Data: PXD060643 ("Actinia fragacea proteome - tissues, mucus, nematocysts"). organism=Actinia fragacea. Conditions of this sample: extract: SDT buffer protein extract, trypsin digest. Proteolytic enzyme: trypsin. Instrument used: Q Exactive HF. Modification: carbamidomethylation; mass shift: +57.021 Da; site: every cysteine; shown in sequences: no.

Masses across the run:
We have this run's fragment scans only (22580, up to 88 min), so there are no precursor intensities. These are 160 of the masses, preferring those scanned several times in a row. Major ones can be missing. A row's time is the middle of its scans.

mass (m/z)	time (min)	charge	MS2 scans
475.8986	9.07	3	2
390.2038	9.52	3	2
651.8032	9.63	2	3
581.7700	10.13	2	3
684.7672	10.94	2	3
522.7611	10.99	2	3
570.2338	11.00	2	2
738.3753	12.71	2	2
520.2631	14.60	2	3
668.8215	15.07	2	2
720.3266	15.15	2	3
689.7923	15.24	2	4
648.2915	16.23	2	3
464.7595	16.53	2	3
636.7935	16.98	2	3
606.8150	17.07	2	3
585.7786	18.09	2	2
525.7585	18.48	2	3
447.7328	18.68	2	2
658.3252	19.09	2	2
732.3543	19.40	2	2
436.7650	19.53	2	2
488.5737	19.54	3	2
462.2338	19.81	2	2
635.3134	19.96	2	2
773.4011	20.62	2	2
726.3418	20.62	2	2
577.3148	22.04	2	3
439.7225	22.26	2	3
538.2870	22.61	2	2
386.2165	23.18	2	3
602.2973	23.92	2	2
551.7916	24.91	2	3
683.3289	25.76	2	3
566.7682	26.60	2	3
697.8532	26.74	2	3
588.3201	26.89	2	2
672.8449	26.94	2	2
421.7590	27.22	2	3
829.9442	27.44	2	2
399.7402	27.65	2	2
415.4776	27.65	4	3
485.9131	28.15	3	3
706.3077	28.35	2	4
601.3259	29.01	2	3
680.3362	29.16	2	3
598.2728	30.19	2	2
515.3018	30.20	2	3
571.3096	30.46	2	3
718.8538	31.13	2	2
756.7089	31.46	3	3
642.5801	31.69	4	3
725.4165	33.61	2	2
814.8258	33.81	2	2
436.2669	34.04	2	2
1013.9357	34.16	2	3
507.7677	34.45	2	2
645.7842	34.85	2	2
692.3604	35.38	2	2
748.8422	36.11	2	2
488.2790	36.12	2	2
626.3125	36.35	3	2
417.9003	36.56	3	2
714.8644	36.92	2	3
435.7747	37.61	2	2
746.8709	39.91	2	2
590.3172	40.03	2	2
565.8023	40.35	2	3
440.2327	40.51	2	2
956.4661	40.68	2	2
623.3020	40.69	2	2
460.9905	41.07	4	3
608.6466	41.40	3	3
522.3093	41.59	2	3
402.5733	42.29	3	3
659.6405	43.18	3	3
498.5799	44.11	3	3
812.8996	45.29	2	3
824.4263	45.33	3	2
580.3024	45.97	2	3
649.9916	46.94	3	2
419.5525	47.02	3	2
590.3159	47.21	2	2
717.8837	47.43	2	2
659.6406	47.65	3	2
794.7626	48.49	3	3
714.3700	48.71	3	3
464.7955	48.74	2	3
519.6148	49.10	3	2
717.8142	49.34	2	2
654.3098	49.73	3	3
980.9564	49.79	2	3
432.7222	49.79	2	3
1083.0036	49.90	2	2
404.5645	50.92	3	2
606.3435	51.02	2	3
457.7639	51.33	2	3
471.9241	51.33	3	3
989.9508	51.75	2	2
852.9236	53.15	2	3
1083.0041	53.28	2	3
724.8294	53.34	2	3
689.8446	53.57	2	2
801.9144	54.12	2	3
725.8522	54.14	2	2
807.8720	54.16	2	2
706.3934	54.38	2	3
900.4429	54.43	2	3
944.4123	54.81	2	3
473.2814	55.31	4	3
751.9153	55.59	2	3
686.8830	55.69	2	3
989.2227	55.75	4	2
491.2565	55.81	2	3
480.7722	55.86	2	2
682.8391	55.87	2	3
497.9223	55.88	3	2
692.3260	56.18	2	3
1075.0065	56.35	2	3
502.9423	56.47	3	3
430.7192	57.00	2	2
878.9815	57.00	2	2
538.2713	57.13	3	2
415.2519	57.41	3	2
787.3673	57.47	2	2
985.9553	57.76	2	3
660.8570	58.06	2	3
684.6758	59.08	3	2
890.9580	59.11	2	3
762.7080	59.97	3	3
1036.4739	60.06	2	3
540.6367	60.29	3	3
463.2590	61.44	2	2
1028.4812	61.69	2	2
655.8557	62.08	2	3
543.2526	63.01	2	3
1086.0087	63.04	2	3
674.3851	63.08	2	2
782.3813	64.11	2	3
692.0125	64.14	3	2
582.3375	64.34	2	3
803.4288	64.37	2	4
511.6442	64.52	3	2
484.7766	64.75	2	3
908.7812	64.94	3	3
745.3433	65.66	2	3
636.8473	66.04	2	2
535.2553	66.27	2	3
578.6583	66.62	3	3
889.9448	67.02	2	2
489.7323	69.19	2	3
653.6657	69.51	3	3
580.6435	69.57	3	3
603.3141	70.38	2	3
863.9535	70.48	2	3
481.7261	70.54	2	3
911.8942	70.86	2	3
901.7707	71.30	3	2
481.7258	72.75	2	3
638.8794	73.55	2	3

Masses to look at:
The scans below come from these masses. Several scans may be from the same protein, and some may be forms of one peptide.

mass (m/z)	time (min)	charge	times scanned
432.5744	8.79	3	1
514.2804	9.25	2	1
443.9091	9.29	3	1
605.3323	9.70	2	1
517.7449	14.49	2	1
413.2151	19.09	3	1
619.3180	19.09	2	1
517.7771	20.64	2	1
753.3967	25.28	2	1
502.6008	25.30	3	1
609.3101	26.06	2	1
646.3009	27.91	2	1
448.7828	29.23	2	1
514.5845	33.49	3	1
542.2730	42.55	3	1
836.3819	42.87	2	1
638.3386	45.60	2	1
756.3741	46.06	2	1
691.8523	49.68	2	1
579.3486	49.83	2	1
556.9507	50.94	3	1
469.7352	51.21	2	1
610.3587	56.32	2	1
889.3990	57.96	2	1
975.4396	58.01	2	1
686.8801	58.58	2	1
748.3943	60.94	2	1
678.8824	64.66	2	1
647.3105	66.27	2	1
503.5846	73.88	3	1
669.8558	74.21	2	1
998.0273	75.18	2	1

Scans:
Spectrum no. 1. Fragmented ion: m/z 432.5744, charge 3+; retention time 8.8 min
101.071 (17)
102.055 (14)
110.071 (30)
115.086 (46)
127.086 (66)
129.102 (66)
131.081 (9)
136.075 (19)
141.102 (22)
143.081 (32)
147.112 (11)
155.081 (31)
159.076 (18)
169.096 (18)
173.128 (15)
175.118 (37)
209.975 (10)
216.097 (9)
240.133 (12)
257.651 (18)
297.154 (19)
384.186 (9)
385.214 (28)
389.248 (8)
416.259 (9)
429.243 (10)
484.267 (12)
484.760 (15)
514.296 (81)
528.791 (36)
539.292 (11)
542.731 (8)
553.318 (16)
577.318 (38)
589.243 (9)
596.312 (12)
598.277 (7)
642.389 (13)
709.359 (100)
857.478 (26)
Peak assignments:
y1 175.118
y4 514.296
y4++ 257.651
y5 642.389
y7 857.478
y7++ 429.243
y9++ 528.791
y10++ 577.318
y10+++ 385.214
b2 143.081
b3 240.133
y8-H2O++ 484.267
y8-NH3++ 484.760
a2 115.086
internal-PAQ 297.154
internal-PAQS 384.186
immonium Q 101.071
immonium E 102.055
Ranked matches:
#1 AAPAQSQKPLER	99%
From: Stabilizer of axonemal microtubules 2-like (LOC116291529, A0A6P8HFN0, Actinia tenebrosa)

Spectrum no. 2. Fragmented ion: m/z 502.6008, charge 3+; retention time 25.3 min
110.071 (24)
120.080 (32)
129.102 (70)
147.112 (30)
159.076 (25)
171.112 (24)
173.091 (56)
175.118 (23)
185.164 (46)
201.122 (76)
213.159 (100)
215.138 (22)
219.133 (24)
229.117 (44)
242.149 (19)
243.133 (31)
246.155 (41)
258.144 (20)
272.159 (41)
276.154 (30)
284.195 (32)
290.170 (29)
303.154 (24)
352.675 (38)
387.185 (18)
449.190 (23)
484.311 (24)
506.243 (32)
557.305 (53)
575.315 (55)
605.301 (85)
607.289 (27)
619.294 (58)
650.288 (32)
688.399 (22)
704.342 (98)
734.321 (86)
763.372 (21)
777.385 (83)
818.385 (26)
Peak assignments:
y1 147.112
y2 276.154
y4 506.243
y5 607.289
y6 704.342
y6++ 352.675
y7 818.385
b5 575.315
b6 688.399
y1-H2O 129.102
y2-H2O 258.144
y3-H2O 387.185
b5-H2O 557.305
immonium F 120.080
Ranked matches:
#1 KTFPTINPTTEEK	99%
From: Retinal dehydrogenase 1-like (LOC116289168, A0A6P8HH62, Actinia tenebrosa)

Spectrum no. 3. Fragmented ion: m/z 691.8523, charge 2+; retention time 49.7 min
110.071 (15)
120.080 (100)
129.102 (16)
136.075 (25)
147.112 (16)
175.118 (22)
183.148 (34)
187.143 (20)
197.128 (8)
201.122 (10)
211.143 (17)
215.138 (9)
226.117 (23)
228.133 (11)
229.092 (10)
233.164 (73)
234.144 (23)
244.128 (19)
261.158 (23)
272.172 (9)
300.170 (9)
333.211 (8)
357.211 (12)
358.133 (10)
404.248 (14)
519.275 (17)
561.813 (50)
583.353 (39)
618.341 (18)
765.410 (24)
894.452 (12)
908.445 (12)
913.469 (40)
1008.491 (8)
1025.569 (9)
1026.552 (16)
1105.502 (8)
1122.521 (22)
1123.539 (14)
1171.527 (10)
Peak assignments:
y1 147.112
y2 234.144
y3 333.211
y4 404.248
y5 519.275
y6 618.341
y7 765.410
y8 894.452
y9 1008.491
b2 261.158
y1-H2O 129.102
y10-NH3 1105.502
a2 233.164
internal-IN 228.133
internal-NN 229.092
internal-NNE 358.133
immonium F 120.080
Ranked matches:
#1 FINNEFVDAVSK	99%
From: Retinal dehydrogenase 1-like (LOC116289168, A0A6P8HH62, Actinia tenebrosa)

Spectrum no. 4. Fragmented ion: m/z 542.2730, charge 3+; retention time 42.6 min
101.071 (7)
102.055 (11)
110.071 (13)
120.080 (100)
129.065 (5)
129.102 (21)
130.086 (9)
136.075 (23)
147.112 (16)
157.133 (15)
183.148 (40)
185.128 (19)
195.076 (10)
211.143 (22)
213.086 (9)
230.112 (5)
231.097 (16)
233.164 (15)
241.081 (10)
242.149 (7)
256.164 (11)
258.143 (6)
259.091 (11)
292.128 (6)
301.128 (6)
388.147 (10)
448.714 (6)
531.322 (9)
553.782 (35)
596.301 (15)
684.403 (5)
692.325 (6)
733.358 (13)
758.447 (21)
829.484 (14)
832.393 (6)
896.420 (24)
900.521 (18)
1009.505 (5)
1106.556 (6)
Peak assignments:
y1 147.112
y5 596.301
y6 733.358
y7 896.420
y7++ 448.714
y8 1009.505
y9 1106.556
y9++ 553.782
b2 259.091
y1-H2O 129.102
y1-NH3 130.086
y2-NH3 258.143
b2-H2O 241.081
b3-H2O 388.147
a1 102.055
a2 231.097
internal-LP-CO 183.148
internal-LP 211.143
internal-YQ 292.128
internal-YH 301.128
immonium Q 101.071
immonium H 110.071
immonium F 120.080
immonium Y 136.075
Ranked matches:
#1 EEFLPIYHSAYQK	99%
From: Myosin-2 essential light chain-like (LOC116297489, A0A6P8I212, Actinia tenebrosa)

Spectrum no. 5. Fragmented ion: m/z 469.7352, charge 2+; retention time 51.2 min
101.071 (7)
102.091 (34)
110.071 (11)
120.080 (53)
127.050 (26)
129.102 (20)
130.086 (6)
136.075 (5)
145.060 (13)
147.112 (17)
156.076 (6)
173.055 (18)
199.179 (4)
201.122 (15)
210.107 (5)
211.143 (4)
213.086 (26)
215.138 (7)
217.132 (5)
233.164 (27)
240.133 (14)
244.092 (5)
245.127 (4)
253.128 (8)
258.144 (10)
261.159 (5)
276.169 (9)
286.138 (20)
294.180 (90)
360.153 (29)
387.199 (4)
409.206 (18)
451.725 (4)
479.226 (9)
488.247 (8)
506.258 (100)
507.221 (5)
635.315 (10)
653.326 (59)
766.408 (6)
Peak assignments:
y1 147.112
y2 294.180
y3 409.206
y4 506.258
y5 653.326
y6 766.408
b2 173.055
b3 286.138
y1-H2O 129.102
y1-NH3 130.086
y2-H2O 276.169
y4-H2O 488.247
y5-H2O 635.315
a2 145.060
a3 258.144
internal-PD 213.086
internal-FP-CO 217.132
internal-IF-CO 233.164
internal-FP 245.127
internal-IF 261.159
internal-FPD 360.153
internal-FPDF 507.221
immonium F 120.080
Ranked matches:
#1 GDIFPDFK	99%
From: Peroxiredoxin-6-like (LOC116304834, A0A6P8IU89, Actinia tenebrosa)

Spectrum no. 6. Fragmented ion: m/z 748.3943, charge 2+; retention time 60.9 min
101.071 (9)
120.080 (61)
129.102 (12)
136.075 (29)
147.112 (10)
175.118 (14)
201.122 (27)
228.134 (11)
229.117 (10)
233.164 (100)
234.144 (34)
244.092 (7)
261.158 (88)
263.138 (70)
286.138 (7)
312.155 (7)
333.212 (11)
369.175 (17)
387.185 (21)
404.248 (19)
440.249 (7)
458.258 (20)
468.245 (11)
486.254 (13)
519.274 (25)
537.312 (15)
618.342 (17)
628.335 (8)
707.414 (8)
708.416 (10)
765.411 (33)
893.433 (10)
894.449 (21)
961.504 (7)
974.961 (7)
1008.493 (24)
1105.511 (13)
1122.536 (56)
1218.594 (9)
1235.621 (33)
Relative to scan 3, the neutral mass is about 113.08 Da heavier. The peaks in common include scan 3's y2, y3, y4, y5, y6, y7, y8 and y9.
Peak assignments:
y1 147.112
y2 234.144
y3 333.212
y4 404.248
y5 519.274
y6 618.342
y7 765.411
y8 894.449
y9 1008.493
y10 1122.536
y11 1235.621
b2 261.158
y1-H2O 129.102
y10-NH3 1105.511
y11-NH3 1218.594
a2 233.164
internal-IN 228.134
internal-NE 244.092
internal-VDA 286.138
immonium F 120.080
Ranked matches:
#1 LFINNEFVDAVSK	99%
From: Retinal dehydrogenase 1-like (LOC116289168, A0A6P8HH62, Actinia tenebrosa)

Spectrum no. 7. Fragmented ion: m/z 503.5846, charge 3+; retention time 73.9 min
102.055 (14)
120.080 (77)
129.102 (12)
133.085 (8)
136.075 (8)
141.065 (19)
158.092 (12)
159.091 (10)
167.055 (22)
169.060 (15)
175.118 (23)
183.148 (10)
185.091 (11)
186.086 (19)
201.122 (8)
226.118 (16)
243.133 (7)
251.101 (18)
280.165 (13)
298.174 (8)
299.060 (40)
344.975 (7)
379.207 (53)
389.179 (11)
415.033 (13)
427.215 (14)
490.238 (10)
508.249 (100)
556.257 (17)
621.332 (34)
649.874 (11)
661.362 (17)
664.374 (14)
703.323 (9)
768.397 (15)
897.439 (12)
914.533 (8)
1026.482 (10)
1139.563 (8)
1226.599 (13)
Peak assignments:
y1 175.118
y3 379.207
y4 508.249
y5 621.332
y6 768.397
y7 897.439
y8 1026.482
y9 1139.563
y10 1226.599
b2 186.086
y4-H2O 490.238
b2-NH3 169.060
a2 158.092
internal-PS 185.091
internal-SL 201.122
internal-LE 243.133
internal-PSL-H2O 280.165
internal-PSL 298.174
internal-PSLE 427.215
internal-PSLEE 556.257
internal-PSLEEF 703.323
immonium E 102.055
immonium F 120.080
Ranked matches:
#1 ANPSLEEFIEGFR	99%
From: Myosin-2 essential light chain-like (LOC116297489, A0A6P8I212, Actinia tenebrosa)

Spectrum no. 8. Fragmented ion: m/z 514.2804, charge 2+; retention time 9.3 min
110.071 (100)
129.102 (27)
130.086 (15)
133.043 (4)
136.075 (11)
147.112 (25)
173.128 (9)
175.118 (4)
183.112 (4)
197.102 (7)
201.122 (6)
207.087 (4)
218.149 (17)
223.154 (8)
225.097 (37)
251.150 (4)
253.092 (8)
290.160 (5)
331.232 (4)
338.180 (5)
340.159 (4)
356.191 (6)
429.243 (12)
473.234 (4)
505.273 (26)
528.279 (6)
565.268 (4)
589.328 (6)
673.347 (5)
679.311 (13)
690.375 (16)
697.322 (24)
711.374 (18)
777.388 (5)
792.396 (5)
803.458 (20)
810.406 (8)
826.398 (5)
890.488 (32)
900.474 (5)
Peak assignments:
y1 147.112
y2 218.149
y3 331.232
y6 589.328
y7 690.375
y8 803.458
y9 890.488
b2 225.097
b3 338.180
b7 697.322
b8 810.406
y1-H2O 129.102
y1-NH3 130.086
y2-NH3 201.122
y7-NH3 673.347
b2-H2O 207.087
b6-H2O 565.268
b7-H2O 679.311
b7-H2O++ 340.159
b8-H2O 792.396
a2 197.102
precursor-H2O++ 505.273
immonium H 110.071
Ranked matches:
#1 HSITGSNLAK	99%
From: Phosphatidylinositol-binding clathrin assembly protein LAP-like (LOC116291322, A0A6P8HNZ9, Actinia tenebrosa)

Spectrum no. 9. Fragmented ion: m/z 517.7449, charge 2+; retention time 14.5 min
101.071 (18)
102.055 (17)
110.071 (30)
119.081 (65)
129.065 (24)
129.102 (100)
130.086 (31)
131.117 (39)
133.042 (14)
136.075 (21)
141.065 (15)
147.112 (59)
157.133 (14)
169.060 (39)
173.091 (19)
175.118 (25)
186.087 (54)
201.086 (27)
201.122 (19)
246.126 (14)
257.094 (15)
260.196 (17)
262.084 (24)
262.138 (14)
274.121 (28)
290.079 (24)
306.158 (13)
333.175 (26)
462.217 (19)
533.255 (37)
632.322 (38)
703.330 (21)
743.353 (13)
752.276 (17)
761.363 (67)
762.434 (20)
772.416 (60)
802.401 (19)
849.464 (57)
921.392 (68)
Peak assignments:
y1 147.112
y2 262.138
y3 333.175
y4 462.217
y5 533.255
y6 632.322
y7 761.363
y8 921.392
b2 274.121
y1-H2O 129.102
y1-NH3 130.086
y7-H2O 743.353
a2 246.126
immonium E 102.055
immonium C(cam) 133.042
Ranked matches:
#1 ICEVAEADK	99%
From: Retinal dehydrogenase 1-like (LOC116289168, A0A6P8HH62, Actinia tenebrosa)

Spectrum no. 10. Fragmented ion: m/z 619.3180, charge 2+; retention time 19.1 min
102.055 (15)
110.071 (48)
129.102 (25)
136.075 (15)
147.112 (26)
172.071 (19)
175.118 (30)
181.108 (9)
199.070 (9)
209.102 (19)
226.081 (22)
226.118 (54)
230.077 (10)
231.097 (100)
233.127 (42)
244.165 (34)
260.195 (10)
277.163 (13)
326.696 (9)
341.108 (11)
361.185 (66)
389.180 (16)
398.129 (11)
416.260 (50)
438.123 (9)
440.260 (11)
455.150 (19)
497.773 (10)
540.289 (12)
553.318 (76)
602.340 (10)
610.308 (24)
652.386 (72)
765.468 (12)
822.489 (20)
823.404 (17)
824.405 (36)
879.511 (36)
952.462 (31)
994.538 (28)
Peak assignments:
y1 175.118
y4 416.260
y5 553.318
y6 652.386
y6++ 326.696
y7 765.468
y8 822.489
y9 879.511
y9++ 440.260
y10 994.538
y10++ 497.773
b2-H2O 226.081
b3-H2O 341.108
b4-H2O 398.129
b5-H2O 455.150
a1 102.055
precursor-H2O++ 610.308
internal-ND 230.077
immonium H 110.071
Ranked matches:
#1 ENDGGIVHGAIR	99%
From: dCMP deaminase (LOC116299601, A0A6P8IAD1, Actinia tenebrosa)

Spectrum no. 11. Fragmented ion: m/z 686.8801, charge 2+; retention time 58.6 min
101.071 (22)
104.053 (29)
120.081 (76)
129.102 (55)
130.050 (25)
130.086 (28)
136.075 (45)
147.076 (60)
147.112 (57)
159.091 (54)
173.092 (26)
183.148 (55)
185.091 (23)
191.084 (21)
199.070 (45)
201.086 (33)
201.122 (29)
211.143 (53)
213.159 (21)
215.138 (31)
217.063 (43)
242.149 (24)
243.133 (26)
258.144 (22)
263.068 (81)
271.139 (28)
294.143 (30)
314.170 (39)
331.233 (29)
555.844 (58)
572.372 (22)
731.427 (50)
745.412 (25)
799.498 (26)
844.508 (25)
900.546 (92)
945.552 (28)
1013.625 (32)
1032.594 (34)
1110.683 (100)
Peak assignments:
y1 147.112
y3 331.233
y5 572.372
y7 799.498
y8 900.546
y9 1013.625
y10 1110.683
y10++ 555.844
b2 263.068
y1-H2O 129.102
y1-NH3 130.086
b2-CH4SO 199.070
immonium Q 101.071
immonium M 104.053
Ranked matches:
#1 M(+15.99)DPLTNIQIALK	99%
From: AP complex subunit beta (LOC116292641, A0A6P8HJ22, Actinia tenebrosa)

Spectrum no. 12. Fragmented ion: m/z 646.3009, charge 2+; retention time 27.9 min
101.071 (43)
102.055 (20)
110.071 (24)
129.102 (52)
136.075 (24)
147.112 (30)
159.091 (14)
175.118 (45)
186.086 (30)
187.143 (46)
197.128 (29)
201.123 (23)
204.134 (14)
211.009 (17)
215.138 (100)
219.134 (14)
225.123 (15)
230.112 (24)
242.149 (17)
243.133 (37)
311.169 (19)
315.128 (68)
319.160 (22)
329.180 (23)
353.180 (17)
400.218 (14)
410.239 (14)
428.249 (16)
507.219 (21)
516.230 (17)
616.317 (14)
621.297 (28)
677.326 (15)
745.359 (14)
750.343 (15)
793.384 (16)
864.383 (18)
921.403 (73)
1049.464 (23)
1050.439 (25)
Peak assignments:
y1 175.118
y5 621.297
y6 750.343
y7 864.383
y8 921.403
y9 1049.464
b2 243.133
y9-H2O++ 516.230
b2-H2O 225.123
b3-H2O 353.180
a1 102.055
a2 215.138
immonium Q 101.071
Ranked matches:
#1 ELQGNESLMDR	99%
From: Valine--tRNA ligase (LOC116300703, A0A6P8IFF6, Actinia tenebrosa)

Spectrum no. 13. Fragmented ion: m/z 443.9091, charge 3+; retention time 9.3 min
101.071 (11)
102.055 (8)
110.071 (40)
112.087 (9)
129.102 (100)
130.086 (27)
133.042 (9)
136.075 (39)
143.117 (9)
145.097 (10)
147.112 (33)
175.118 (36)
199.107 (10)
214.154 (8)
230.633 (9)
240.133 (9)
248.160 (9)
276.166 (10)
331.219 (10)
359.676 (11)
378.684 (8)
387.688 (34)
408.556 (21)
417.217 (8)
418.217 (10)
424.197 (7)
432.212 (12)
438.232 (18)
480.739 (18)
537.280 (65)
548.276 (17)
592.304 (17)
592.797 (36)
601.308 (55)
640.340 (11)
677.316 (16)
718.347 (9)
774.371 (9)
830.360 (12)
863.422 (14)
Peak assignments:
y1 175.118
y2 331.219
y3++ 230.633
y5 718.347
y5++ 359.676
y6++ 424.197
y7++ 480.739
y8++ 537.280
y9++ 601.308
y6-NH3 830.360
y9-H2O++ 592.304
y9-NH3++ 592.797
b2-NH3 240.133
precursor-NH3+++ 438.232
immonium Q 101.071
immonium E 102.055
immonium R-NH3 112.087
Ranked matches:
#1 KQLIEEEERR	99%
From: Phosphatidylinositol-binding clathrin assembly protein LAP-like (LOC116291322, A0A6P8HNZ9, Actinia tenebrosa)

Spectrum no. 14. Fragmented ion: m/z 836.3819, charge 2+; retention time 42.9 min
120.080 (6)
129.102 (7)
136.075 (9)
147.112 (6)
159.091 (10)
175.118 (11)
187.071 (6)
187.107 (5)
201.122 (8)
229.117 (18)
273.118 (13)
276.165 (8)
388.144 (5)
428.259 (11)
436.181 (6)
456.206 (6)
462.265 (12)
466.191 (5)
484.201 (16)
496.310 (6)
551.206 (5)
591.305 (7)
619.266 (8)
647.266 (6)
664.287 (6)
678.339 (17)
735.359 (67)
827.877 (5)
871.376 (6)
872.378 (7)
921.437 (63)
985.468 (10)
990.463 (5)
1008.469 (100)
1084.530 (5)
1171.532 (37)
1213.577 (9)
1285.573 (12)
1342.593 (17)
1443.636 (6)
Peak assignments:
y1 175.118
y2 276.165
y4 462.265
y5 591.305
y6 678.339
y7 735.359
y8 921.437
y9 1008.469
y10 1171.532
y11 1285.573
y12 1342.593
y13 1443.636
b2 229.117
b6 664.287
y9-H2O 990.463
b5-NH3 484.201
b6-NH3 647.266
a2 201.122
internal-SV 187.107
internal-TGN 273.118
internal-DTGN 388.144
internal-TGNY 436.181
immonium Y 136.075
immonium W 159.091
Ranked matches:
#1 LDTGNYSWGSESVTR	99%
From: 40S ribosomal protein S8 (LOC116305119, A0A6P8IUU3, Actinia tenebrosa)

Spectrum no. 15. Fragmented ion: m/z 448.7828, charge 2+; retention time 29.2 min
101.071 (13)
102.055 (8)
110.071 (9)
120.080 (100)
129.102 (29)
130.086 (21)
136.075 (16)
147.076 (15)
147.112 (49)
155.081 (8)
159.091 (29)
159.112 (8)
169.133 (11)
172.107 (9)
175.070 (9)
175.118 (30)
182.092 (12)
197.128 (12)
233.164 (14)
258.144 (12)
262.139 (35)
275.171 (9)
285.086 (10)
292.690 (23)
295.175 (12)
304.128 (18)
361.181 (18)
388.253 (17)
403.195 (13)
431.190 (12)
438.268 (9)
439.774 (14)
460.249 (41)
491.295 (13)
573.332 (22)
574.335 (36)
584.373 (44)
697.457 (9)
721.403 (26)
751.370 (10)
Peak assignments:
y1 147.112
y2 275.171
y3 388.253
y5 584.373
y5++ 292.690
y6 697.457
y1-H2O 129.102
y1-NH3 130.086
y2-NH3 258.144
b2-H2O 182.092
b3-H2O 295.175
b5-H2O 491.295
a1 101.071
a2 172.107
precursor-H2O++ 439.774
internal-PVLQ 438.268
Ranked matches:
#1 QALPVLQK	99%
From: Phosphatidylinositol-binding clathrin assembly protein LAP-like (LOC116291322, A0A6P8HNZ9, Actinia tenebrosa)

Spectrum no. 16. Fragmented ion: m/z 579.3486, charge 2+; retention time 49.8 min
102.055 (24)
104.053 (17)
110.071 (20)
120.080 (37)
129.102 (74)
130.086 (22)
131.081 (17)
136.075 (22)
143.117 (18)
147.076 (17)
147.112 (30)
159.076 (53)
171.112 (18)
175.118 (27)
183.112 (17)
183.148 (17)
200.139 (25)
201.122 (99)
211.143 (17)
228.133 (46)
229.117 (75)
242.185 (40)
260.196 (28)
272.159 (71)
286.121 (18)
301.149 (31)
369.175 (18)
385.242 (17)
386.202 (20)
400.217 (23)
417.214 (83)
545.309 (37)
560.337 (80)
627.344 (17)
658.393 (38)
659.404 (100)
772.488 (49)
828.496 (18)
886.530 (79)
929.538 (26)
Peak assignments:
y1 147.112
y2 260.196
y5 560.337
y6 659.404
y7 772.488
y8 886.530
b2 159.076
b3 272.159
b4 386.202
y1-H2O 129.102
y1-NH3 130.086
y2-H2O 242.185
b4-NH3 369.175
a2 131.081
internal-VSN 301.149
internal-VSNV 400.217
Ranked matches:
#1 TGLNLVSNVIK	99%
From: Glycerol-3-phosphate dehydrogenase [NAD(+)] (LOC116306002, A0A6P8IWV4, Actinia tenebrosa)

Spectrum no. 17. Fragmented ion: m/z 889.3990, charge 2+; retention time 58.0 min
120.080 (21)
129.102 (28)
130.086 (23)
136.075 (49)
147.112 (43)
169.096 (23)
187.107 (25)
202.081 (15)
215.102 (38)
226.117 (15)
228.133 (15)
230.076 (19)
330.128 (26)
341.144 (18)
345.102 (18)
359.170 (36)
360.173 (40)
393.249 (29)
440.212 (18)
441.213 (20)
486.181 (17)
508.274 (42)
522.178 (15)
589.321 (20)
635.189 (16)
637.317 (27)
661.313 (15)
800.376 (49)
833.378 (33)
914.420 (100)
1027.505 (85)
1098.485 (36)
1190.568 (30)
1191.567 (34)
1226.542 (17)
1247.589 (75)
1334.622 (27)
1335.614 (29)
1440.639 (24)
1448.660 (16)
Peak assignments:
y1 147.112
y3 393.249
y4 508.274
y5 637.317
y6 800.376
y7 914.420
y8 1027.505
y9 1190.568
y10 1247.589
y11 1334.622
y12 1448.660
b2 215.102
b3 330.128
y1-H2O 129.102
y1-NH3 130.086
a2 187.107
internal-NS 202.081
internal-IN 228.133
internal-DN 230.076
internal-DDN 345.102
internal-NYED 522.178
immonium F 120.080
immonium Y 136.075
y9 isotope 1191.567
y11 isotope 1335.614
Ranked matches:
#1 VDDNSGYINYEDFVK	99%
From: Myosin-2 essential light chain-like (LOC116297489, A0A6P8I212, Actinia tenebrosa)

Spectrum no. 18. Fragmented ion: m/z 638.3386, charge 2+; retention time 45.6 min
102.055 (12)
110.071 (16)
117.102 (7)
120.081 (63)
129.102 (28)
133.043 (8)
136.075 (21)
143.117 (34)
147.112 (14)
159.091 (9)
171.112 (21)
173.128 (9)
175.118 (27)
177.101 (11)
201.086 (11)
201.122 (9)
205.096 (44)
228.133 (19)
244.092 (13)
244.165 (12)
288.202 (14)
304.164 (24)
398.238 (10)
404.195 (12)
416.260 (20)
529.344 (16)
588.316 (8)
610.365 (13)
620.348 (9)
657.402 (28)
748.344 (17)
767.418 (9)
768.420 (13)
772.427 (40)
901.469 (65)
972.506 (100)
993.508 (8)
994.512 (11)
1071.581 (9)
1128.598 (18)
Peak assignments:
y1 175.118
y2 288.202
y3 416.260
y4 529.344
y5 657.402
y6 772.427
y7 901.469
y8 972.506
y9 1071.581
y10 1128.598
b2 205.096
b3 304.164
a2 177.101
internal-VA-CO 143.117
internal-VA 171.112
internal-AE 201.086
internal-GVA 228.133
internal-DQ 244.092
immonium E 102.055
immonium F 120.081
Ranked matches:
#1 FGVAEDQIQLR	99%
From: Valine--tRNA ligase (LOC116300703, A0A6P8IFF6, Actinia tenebrosa)

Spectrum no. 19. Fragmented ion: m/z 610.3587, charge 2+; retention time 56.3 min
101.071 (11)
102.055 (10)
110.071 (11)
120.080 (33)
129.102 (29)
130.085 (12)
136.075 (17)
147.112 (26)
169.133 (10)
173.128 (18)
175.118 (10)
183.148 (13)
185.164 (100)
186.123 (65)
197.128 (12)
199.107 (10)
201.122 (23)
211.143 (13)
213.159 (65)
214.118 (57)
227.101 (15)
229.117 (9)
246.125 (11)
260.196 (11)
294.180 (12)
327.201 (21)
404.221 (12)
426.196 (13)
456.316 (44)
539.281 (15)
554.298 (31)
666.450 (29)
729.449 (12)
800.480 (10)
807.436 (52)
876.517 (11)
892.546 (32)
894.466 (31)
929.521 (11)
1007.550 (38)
Peak assignments:
y1 147.112
y2 294.180
y4 554.298
y7 807.436
y7++ 404.221
y8 894.466
y9 1007.550
b2 213.159
y1-H2O 129.102
y1-NH3 130.085
a2 185.164
internal-PV-CO 169.133
internal-LS-CO 173.128
internal-PV 197.128
internal-LS 201.122
immonium F 120.080
immonium Y 136.075
Ranked matches:
#1 VILSPVGPYFK	99%
From: Branched-chain-amino-acid aminotransferase (LOC116306378, A0A6P8J2J0, Actinia tenebrosa)

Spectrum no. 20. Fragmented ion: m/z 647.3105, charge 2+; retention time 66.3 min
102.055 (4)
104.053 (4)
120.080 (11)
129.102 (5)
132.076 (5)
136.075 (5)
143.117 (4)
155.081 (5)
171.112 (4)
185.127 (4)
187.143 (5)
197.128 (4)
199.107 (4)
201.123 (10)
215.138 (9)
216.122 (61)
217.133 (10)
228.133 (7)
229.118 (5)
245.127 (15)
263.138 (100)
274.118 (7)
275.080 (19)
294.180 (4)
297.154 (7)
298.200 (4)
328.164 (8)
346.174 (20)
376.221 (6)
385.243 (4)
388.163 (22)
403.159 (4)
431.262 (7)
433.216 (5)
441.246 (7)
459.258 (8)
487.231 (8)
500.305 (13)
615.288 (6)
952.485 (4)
Peak assignments:
y2 263.138
b2 275.080
b3 388.163
b4 487.231
b5 615.288
y2-H2O 245.127
y3-H2O 346.174
internal-TP-CO 171.112
internal-TP 199.107
internal-ID-CO 201.123
internal-VQ 228.133
internal-ID 229.118
internal-CI 274.118
immonium F 120.080
Ranked matches:
#1 NCIVQIDSTPF	99%
From: 40S ribosomal protein S8 (LOC116305119, A0A6P8IUU3, Actinia tenebrosa)

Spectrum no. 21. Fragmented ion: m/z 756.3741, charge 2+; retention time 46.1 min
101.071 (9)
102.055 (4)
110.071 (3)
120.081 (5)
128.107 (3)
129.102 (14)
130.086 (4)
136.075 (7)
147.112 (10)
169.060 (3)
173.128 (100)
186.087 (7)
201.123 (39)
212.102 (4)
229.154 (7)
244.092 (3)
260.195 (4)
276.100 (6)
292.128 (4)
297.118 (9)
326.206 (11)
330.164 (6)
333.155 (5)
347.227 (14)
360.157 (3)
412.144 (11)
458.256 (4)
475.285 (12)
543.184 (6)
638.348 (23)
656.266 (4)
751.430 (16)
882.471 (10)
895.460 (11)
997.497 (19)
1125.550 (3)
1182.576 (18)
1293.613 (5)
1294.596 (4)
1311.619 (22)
Peak assignments:
y1 147.112
y2 260.195
y3 347.227
y4 475.285
y5 638.348
y6 751.430
y7 882.471
y8 997.497
y9 1125.550
y10 1182.576
y11 1311.619
b2 201.123
b3 330.164
y1-H2O 129.102
y1-NH3 130.086
y4-NH3 458.256
y11-H2O 1293.613
y11-NH3 1294.596
a2 173.128
internal-GQ 186.087
internal-QD 244.092
internal-YQ 292.128
internal-DML 360.157
immonium Q 101.071
immonium E 102.055
immonium Y 136.075
Ranked matches:
#1 TVEGQDMLYQSLK	99%
From: AP complex subunit beta (LOC116292641, A0A6P8HJ22, Actinia tenebrosa)

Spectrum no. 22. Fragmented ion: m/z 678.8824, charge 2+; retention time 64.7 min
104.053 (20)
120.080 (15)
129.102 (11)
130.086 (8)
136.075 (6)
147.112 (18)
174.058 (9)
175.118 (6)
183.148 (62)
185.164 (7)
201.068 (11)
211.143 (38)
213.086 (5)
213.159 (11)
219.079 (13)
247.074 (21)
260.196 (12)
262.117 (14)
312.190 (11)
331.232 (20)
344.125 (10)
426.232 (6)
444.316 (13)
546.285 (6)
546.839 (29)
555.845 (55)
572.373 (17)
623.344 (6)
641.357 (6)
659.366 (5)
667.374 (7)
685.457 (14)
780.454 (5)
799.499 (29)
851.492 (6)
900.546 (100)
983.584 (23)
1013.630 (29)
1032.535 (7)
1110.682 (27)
Compared with scan 11, the neutral mass is about 16.00 Da lighter. Shared peaks include that scan's y1, y3, y5, y7, y8, y9, y10 and y10++. Moved by the same mass: scan 11's b2 to 247.074.
Peak assignments:
y1 147.112
y2 260.196
y3 331.232
y4 444.316
y5 572.373
y6 685.457
y7 799.499
y8 900.546
y9 1013.630
y10 1110.682
y10++ 555.845
b2 247.074
b3 344.125
y1-H2O 129.102
y1-NH3 130.086
y10-H2O++ 546.839
a2 219.079
internal-PL-CO 183.148
internal-PL 211.143
internal-DP 213.086
internal-PLT 312.190
internal-PLTN 426.232
internal-PLTNIQ 667.374
immonium M 104.053
Ranked matches:
#1 MDPLTNIQIALK	99%
From: AP complex subunit beta (LOC116292641, A0A6P8HJ22, Actinia tenebrosa)

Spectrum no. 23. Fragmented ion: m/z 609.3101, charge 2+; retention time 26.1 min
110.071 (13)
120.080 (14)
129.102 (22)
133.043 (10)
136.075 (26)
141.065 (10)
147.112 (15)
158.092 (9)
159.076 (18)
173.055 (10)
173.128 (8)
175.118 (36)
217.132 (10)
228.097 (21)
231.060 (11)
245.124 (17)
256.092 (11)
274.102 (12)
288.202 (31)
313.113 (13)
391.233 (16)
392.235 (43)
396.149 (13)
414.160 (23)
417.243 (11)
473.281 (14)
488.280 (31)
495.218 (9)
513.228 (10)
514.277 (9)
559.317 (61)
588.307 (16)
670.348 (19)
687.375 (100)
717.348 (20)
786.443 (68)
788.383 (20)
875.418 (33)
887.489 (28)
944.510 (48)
Peak assignments:
y1 175.118
y2 288.202
y3 417.243
y4 488.280
y5 559.317
y6 687.375
y7 786.443
y8 887.489
y9 944.510
b2 173.055
b3 274.102
y1-NH3 158.092
y6-NH3 670.348
y10-H2O++ 514.277
b3-H2O 256.092
b4-H2O 313.113
b5-H2O 414.160
b6-H2O 513.228
internal-GT-H2O 141.065
internal-GT 159.076
Ranked matches:
#1 DGTGTVQAAELR	99%
From: Myosin-2 essential light chain-like (LOC116297489, A0A6P8I212, Actinia tenebrosa)

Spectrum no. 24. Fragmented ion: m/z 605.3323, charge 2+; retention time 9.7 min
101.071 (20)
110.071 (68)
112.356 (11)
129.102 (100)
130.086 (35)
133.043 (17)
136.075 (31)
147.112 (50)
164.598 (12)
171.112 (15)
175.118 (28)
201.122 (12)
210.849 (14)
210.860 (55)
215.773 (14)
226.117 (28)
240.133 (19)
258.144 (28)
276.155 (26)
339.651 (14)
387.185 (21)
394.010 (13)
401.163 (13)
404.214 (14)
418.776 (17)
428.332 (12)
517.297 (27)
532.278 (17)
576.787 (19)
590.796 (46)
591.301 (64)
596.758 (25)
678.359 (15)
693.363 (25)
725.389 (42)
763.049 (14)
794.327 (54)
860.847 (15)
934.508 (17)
Peak assignments:
y1 147.112
y2 276.155
y3 404.214
y4 517.297
y6 725.389
b6 693.363
b8 934.508
b9++ 532.278
y1-H2O 129.102
y1-NH3 130.086
y2-H2O 258.144
y3-NH3 387.185
b2-H2O 226.117
immonium Q 101.071
immonium H 110.071
Ranked matches:
#1 KDIQHALQEK	90%
From: Valine--tRNA ligase (LOC116300703, A0A6P8IFF6, Actinia tenebrosa)

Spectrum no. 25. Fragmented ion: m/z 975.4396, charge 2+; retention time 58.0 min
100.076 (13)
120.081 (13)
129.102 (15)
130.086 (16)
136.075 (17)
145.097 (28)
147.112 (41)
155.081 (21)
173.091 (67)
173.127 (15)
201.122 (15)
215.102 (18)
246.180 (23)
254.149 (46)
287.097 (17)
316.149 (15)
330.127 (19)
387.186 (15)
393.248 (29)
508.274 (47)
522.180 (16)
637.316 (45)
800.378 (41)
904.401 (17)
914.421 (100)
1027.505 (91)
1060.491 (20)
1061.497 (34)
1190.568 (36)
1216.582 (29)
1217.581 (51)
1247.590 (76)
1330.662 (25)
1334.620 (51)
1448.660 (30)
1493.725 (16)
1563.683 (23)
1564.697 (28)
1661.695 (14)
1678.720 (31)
Against scan 17, the neutral mass is about 172.08 Da heavier. The peaks in common include scan 17's y5, y6, y7, y8, y9, y10, y11 and y12. Shifted by that mass: that scan's b2 to 387.186 (b4 here).
Peak assignments:
y1 147.112
y2 246.180
y3 393.248
y4 508.274
y5 637.316
y6 800.378
y7 914.421
y8 1027.505
y9 1190.568
y10 1247.590
y11 1334.620
y12 1448.660
y13 1563.683
y14 1678.720
b2 173.091
b4 387.186
y1-H2O 129.102
y1-NH3 130.086
y14-NH3 1661.695
b2-H2O 155.081
b3-H2O 254.149
a2 145.097
internal-TV-CO 173.127
internal-TV 201.122
internal-VD 215.102
internal-TVD 316.149
internal-VDD 330.127
internal-NYED 522.180
immonium F 120.081
immonium Y 136.075
y13 isotope 1564.697
Ranked matches:
#1 ATVDDNSGYINYEDFVK	99%
From: Myosin-2 essential light chain-like (LOC116297489, A0A6P8I212, Actinia tenebrosa)

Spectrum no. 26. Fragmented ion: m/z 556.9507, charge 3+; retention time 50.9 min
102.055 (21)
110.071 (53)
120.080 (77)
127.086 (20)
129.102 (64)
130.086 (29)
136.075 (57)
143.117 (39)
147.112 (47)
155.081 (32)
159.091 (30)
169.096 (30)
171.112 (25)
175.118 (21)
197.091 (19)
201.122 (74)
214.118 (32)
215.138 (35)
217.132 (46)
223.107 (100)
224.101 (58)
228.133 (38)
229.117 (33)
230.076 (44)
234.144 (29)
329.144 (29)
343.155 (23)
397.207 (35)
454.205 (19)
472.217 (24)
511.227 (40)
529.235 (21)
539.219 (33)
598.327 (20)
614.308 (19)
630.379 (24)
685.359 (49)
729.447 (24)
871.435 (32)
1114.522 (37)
Peak assignments:
y1 147.112
y2 234.144
y5 598.327
y6 685.359
y7 871.435
y9 1114.522
y10++ 614.308
b2 214.118
b3 329.144
y1-H2O 129.102
y1-NH3 130.086
b2-NH3 197.091
immonium E 102.055
immonium H 110.071
immonium W 159.091
Ranked matches:
#1 VNDILNEWSHNLSK	99%
From: 26S proteasome non-ATPase regulatory subunit 12-like (LOC116295039, A0A6P8HTP9, Actinia tenebrosa)

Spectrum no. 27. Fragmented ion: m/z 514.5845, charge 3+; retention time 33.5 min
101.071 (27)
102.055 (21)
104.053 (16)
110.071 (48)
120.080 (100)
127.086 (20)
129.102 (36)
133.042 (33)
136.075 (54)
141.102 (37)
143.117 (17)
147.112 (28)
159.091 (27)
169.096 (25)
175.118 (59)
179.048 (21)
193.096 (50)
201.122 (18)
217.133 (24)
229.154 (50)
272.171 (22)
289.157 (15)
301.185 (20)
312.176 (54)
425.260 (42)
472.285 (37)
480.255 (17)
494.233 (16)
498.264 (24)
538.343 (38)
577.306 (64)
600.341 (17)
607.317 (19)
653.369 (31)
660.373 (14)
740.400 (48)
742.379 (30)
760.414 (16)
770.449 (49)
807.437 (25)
Peak assignments:
y1 175.118
y2 312.176
y3 425.260
y4 538.343
y5 653.369
y6 740.400
b2 169.096
a2 141.102
immonium Q 101.071
immonium E 102.055
immonium H 110.071
immonium F 120.080
Ranked matches:
#1 APFDNEQSDLIHR	99%
From: 26S proteasome non-ATPase regulatory subunit 12-like (LOC116295039, A0A6P8HTP9, Actinia tenebrosa)

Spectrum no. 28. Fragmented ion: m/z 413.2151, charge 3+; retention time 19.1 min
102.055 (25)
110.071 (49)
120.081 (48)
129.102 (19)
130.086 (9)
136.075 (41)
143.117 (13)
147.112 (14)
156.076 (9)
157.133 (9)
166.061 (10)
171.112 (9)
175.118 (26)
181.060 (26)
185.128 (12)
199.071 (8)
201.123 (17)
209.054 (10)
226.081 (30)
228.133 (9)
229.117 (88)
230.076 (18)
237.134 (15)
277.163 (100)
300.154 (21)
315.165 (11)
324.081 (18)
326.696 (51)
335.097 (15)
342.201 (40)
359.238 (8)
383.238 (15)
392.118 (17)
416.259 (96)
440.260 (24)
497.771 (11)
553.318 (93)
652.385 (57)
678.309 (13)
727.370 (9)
Same neutral mass as scan 10, in a different charge state and at about the same time. Recurring here: scan 10's y1, y4, y5, y6, y6++, y9++ and y10++.
Peak assignments:
y1 175.118
y3 359.238
y4 416.259
y5 553.318
y5++ 277.163
y6 652.385
y6++ 326.696
y7++ 383.238
y9++ 440.260
y10++ 497.771
b2-H2O 226.081
a1 102.055
internal-GI-CO 143.117
internal-AI-CO 157.133
internal-GI 171.112
internal-AI 185.128
internal-GGI 228.133
internal-ND 230.076
internal-VH 237.134
immonium H 110.071
Ranked matches:
#1 ENDGGIVHGAIR	99%
From: dCMP deaminase (LOC116299601, A0A6P8IAD1, Actinia tenebrosa)

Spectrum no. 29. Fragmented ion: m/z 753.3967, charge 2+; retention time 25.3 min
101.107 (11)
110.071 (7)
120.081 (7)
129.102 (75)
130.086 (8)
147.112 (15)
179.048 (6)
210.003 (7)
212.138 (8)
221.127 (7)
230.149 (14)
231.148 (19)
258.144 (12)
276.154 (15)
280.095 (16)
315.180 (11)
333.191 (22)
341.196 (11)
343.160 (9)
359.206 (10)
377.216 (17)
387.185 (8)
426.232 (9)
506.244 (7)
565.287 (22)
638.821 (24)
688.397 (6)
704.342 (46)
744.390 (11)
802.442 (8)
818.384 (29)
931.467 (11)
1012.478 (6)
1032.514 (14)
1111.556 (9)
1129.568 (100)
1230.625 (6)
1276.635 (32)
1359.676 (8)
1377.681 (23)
Same neutral mass as scan 2, at another charge and at about the same time. Recurring here: that scan's b6, y1, y2, y4, y6 and y7.
Peak assignments:
y1 147.112
y2 276.154
y4 506.244
y6 704.342
y7 818.384
y8 931.467
y9 1032.514
y10 1129.568
y10++ 565.287
y11 1276.635
y11++ 638.821
y12 1377.681
b2 230.149
b3 377.216
b6 688.397
b7 802.442
b11 1230.625
b12 1359.676
y1-H2O 129.102
y1-NH3 130.086
y2-H2O 258.144
y3-H2O 387.185
y10-H2O 1111.556
b2-H2O 212.138
b3-H2O 359.206
a1 101.107
precursor-H2O++ 744.390
internal-PTIN 426.232
immonium F 120.081
Ranked matches:
#1 KTFPTINPTTEEK	99%
From: Retinal dehydrogenase 1-like (LOC116289168, A0A6P8HH62, Actinia tenebrosa)

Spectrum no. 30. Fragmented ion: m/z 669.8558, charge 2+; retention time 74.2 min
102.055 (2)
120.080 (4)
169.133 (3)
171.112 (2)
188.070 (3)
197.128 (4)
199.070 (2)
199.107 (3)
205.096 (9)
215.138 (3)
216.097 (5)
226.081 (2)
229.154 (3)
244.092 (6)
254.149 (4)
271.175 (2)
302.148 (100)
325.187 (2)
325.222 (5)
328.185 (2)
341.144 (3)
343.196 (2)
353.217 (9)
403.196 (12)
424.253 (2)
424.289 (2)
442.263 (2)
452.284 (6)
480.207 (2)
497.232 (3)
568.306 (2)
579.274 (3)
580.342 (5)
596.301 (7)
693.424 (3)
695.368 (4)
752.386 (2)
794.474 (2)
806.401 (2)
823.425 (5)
Peak assignments:
y1 205.096
y2 302.148
y3 403.196
b2 244.092
b3 341.144
b5 497.232
b6 596.301
b7 695.368
b8 752.386
b9 823.425
b2-H2O 226.081
b5-NH3 480.207
b6-NH3 579.274
b9-NH3 806.401
a2 216.097
a6 568.306
internal-PV-CO 169.133
internal-TP-CO 171.112
internal-PV 197.128
internal-TP 199.107
internal-IT 215.138
internal-PVG 254.149
internal-GAIT 343.196
internal-PVGV 353.217
internal-PVGVV 452.284
immonium E 102.055
Ranked matches:
#1 NEPVGVVGAITPW	99%
From: Retinal dehydrogenase 1-like (LOC116289168, A0A6P8HH62, Actinia tenebrosa)

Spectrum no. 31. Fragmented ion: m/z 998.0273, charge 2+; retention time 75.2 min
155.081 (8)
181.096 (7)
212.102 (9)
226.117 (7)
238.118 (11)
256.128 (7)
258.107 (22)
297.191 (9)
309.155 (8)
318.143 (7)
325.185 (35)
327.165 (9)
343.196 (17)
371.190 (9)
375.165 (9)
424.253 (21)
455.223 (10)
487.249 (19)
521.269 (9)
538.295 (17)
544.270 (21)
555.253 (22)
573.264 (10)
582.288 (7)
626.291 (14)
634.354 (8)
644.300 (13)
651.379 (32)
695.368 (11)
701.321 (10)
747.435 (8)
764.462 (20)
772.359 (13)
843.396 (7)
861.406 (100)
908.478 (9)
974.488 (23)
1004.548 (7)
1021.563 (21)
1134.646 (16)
Peak assignments:
y6 487.249
y7 544.270
y10 861.406
y11 974.488
b3 258.107
b4 371.190
b8 695.368
b10 908.478
b11 1021.563
b12 1134.646
y10-H2O 843.396
b6-H2O 521.269
a4 343.196
internal-PG 155.081
internal-PAG 226.117
internal-GPT-H2O 238.118
internal-GPT 256.128
internal-PGY 318.143
internal-PAGV 325.185
internal-GPTA 327.165
internal-PGYG 375.165
internal-PAGVV 424.253
internal-PAGVVN 538.295
internal-PGYGPT 573.264
Ranked matches:
#1 EAGIPAGVVNILPGYGPTAGAA	90%
From: Retinal dehydrogenase 1-like (LOC116289168, A0A6P8HH62, Actinia tenebrosa)

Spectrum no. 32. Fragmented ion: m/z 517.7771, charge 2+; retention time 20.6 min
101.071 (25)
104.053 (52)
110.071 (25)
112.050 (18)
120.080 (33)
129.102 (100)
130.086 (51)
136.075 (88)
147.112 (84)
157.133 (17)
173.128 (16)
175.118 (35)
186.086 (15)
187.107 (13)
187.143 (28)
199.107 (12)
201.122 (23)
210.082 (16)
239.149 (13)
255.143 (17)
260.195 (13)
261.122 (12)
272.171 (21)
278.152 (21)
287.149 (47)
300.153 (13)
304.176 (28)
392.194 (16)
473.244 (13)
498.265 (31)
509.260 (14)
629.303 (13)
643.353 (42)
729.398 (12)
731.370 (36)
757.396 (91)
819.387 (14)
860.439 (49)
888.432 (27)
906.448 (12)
Peak assignments:
y1 147.112
y2 278.152
y3 392.194
y4++ 261.122
y6 731.370
b2 304.176
b5 643.353
b6 757.396
b7 888.432
y1-H2O 129.102
y1-NH3 130.086
b2-NH3 287.149
a6 729.398
a7 860.439
precursor-NH3++ 509.260
immonium M 104.053
immonium F 120.080
Ranked matches:
#1 FRPLENMK	99%
From: Branched-chain-amino-acid aminotransferase (LOC116306378, A0A6P8J2J0, Actinia tenebrosa)

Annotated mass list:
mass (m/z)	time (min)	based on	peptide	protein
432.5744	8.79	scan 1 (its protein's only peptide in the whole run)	AAPAQSQKPLER	Stabilizer of axonemal microtubules 2-like (A0A6P8HFN0) (rests on one peptide)
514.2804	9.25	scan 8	HSITGSNLAK	Phosphatidylinositol-binding clathrin assembly protein LAP-like (A0A6P8HNZ9)
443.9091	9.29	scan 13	KQLIEEEERR	Phosphatidylinositol-binding clathrin assembly protein LAP-like (A0A6P8HNZ9)
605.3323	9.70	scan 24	KDIQHALQEK	Valine--tRNA ligase (A0A6P8IFF6)
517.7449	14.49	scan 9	ICEVAEADK	Retinal dehydrogenase 1-like (A0A6P8HH62)
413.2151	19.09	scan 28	ENDGGIVHGAIR	dCMP deaminase (A0A6P8IAD1)
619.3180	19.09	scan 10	ENDGGIVHGAIR	dCMP deaminase (A0A6P8IAD1)
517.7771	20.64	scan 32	FRPLENMK	Branched-chain-amino-acid aminotransferase (A0A6P8J2J0)
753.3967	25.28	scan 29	KTFPTINPTTEEK	Retinal dehydrogenase 1-like (A0A6P8HH62)
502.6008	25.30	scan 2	KTFPTINPTTEEK	Retinal dehydrogenase 1-like (A0A6P8HH62)
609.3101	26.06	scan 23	DGTGTVQAAELR	Myosin-2 essential light chain-like (A0A6P8I212)
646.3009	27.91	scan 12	ELQGNESLMDR	Valine--tRNA ligase (A0A6P8IFF6)
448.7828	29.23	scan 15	QALPVLQK	Phosphatidylinositol-binding clathrin assembly protein LAP-like (A0A6P8HNZ9)
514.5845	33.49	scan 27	APFDNEQSDLIHR	26S proteasome non-ATPase regulatory subunit 12-like (A0A6P8HTP9)
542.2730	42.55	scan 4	EEFLPIYHSAYQK	Myosin-2 essential light chain-like (A0A6P8I212)
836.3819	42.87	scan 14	LDTGNYSWGSESVTR	40S ribosomal protein S8 (A0A6P8IUU3)
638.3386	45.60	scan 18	FGVAEDQIQLR	Valine--tRNA ligase (A0A6P8IFF6)
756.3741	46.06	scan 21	TVEGQDMLYQSLK	AP complex subunit beta (A0A6P8HJ22)
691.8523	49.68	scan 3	FINNEFVDAVSK	Retinal dehydrogenase 1-like (A0A6P8HH62)
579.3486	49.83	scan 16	TGLNLVSNVIK	Glycerol-3-phosphate dehydrogenase [NAD(+)] (A0A6P8IWV4)
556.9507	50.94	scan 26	VNDILNEWSHNLSK	26S proteasome non-ATPase regulatory subunit 12-like (A0A6P8HTP9)
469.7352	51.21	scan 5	GDIFPDFK	Peroxiredoxin-6-like (A0A6P8IU89)
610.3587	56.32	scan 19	VILSPVGPYFK	Branched-chain-amino-acid aminotransferase (A0A6P8J2J0)
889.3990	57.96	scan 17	VDDNSGYINYEDFVK	Myosin-2 essential light chain-like (A0A6P8I212)
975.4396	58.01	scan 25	ATVDDNSGYINYEDFVK	Myosin-2 essential light chain-like (A0A6P8I212)
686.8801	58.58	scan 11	M(+15.99)DPLTNIQIALK	AP complex subunit beta (A0A6P8HJ22)
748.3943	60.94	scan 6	LFINNEFVDAVSK	Retinal dehydrogenase 1-like (A0A6P8HH62)
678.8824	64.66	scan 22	MDPLTNIQIALK	AP complex subunit beta (A0A6P8HJ22)
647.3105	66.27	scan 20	NCIVQIDSTPF	40S ribosomal protein S8 (A0A6P8IUU3)
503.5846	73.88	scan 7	ANPSLEEFIEGFR	Myosin-2 essential light chain-like (A0A6P8I212)
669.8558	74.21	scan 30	NEPVGVVGAITPW	Retinal dehydrogenase 1-like (A0A6P8HH62)
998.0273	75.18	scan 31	EAGIPAGVVNILPGYGPTAGAA	Retinal dehydrogenase 1-like (A0A6P8HH62)

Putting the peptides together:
- Scans 2, 3, 6, 9, 29, 30 and 31: 6 peptides of Retinal dehydrogenase 1-like (LOC116289168, A0A6P8HH62, Actinia tenebrosa). These scans cover residues 11-45, 144-156 and 198-219 of its 488 residues.
- Scans 4, 7, 17, 23 and 25: 5 peptides of Myosin-2 essential light chain-like (LOC116297489, A0A6P8I212, Actinia tenebrosa). These scans cover residues 63-75, 77-89, 94-105 and 125-141 of its 146 residues.
- Scans 8, 13 and 15: 3 peptides of Phosphatidylinositol-binding clathrin assembly protein LAP-like (LOC116291322, A0A6P8HNZ9, Actinia tenebrosa). These scans cover residues 12-21, 164-171 and 332-341 of its 642 residues.
- Scans 11, 21 and 22: 2 peptides of AP complex subunit beta (LOC116292641, A0A6P8HJ22, Actinia tenebrosa). These scans cover residues 799-810 and 882-894 of its 939 residues.
- Scans 12, 18 and 24: 3 peptides of Valine--tRNA ligase (LOC116300703, A0A6P8IFF6, Actinia tenebrosa). These scans cover residues 473-482, 606-616 and 810-820 of its 1096 residues.
- Scans 14 and 20: 2 peptides of 40S ribosomal protein S8 (LOC116305119, A0A6P8IUU3, Actinia tenebrosa). These scans cover residues 60-74 and 99-109 of its 211 residues.
- Scans 19 and 32: 2 peptides of Branched-chain-amino-acid aminotransferase (LOC116306378, A0A6P8J2J0, Actinia tenebrosa). These scans cover residues 14-21 and 88-98 of its 232 residues.
- Scans 26 and 27: 2 peptides of 26S proteasome non-ATPase regulatory subunit 12-like (LOC116295039, A0A6P8HTP9, Actinia tenebrosa). These scans cover residues 285-297 and 426-439 of its 463 residues.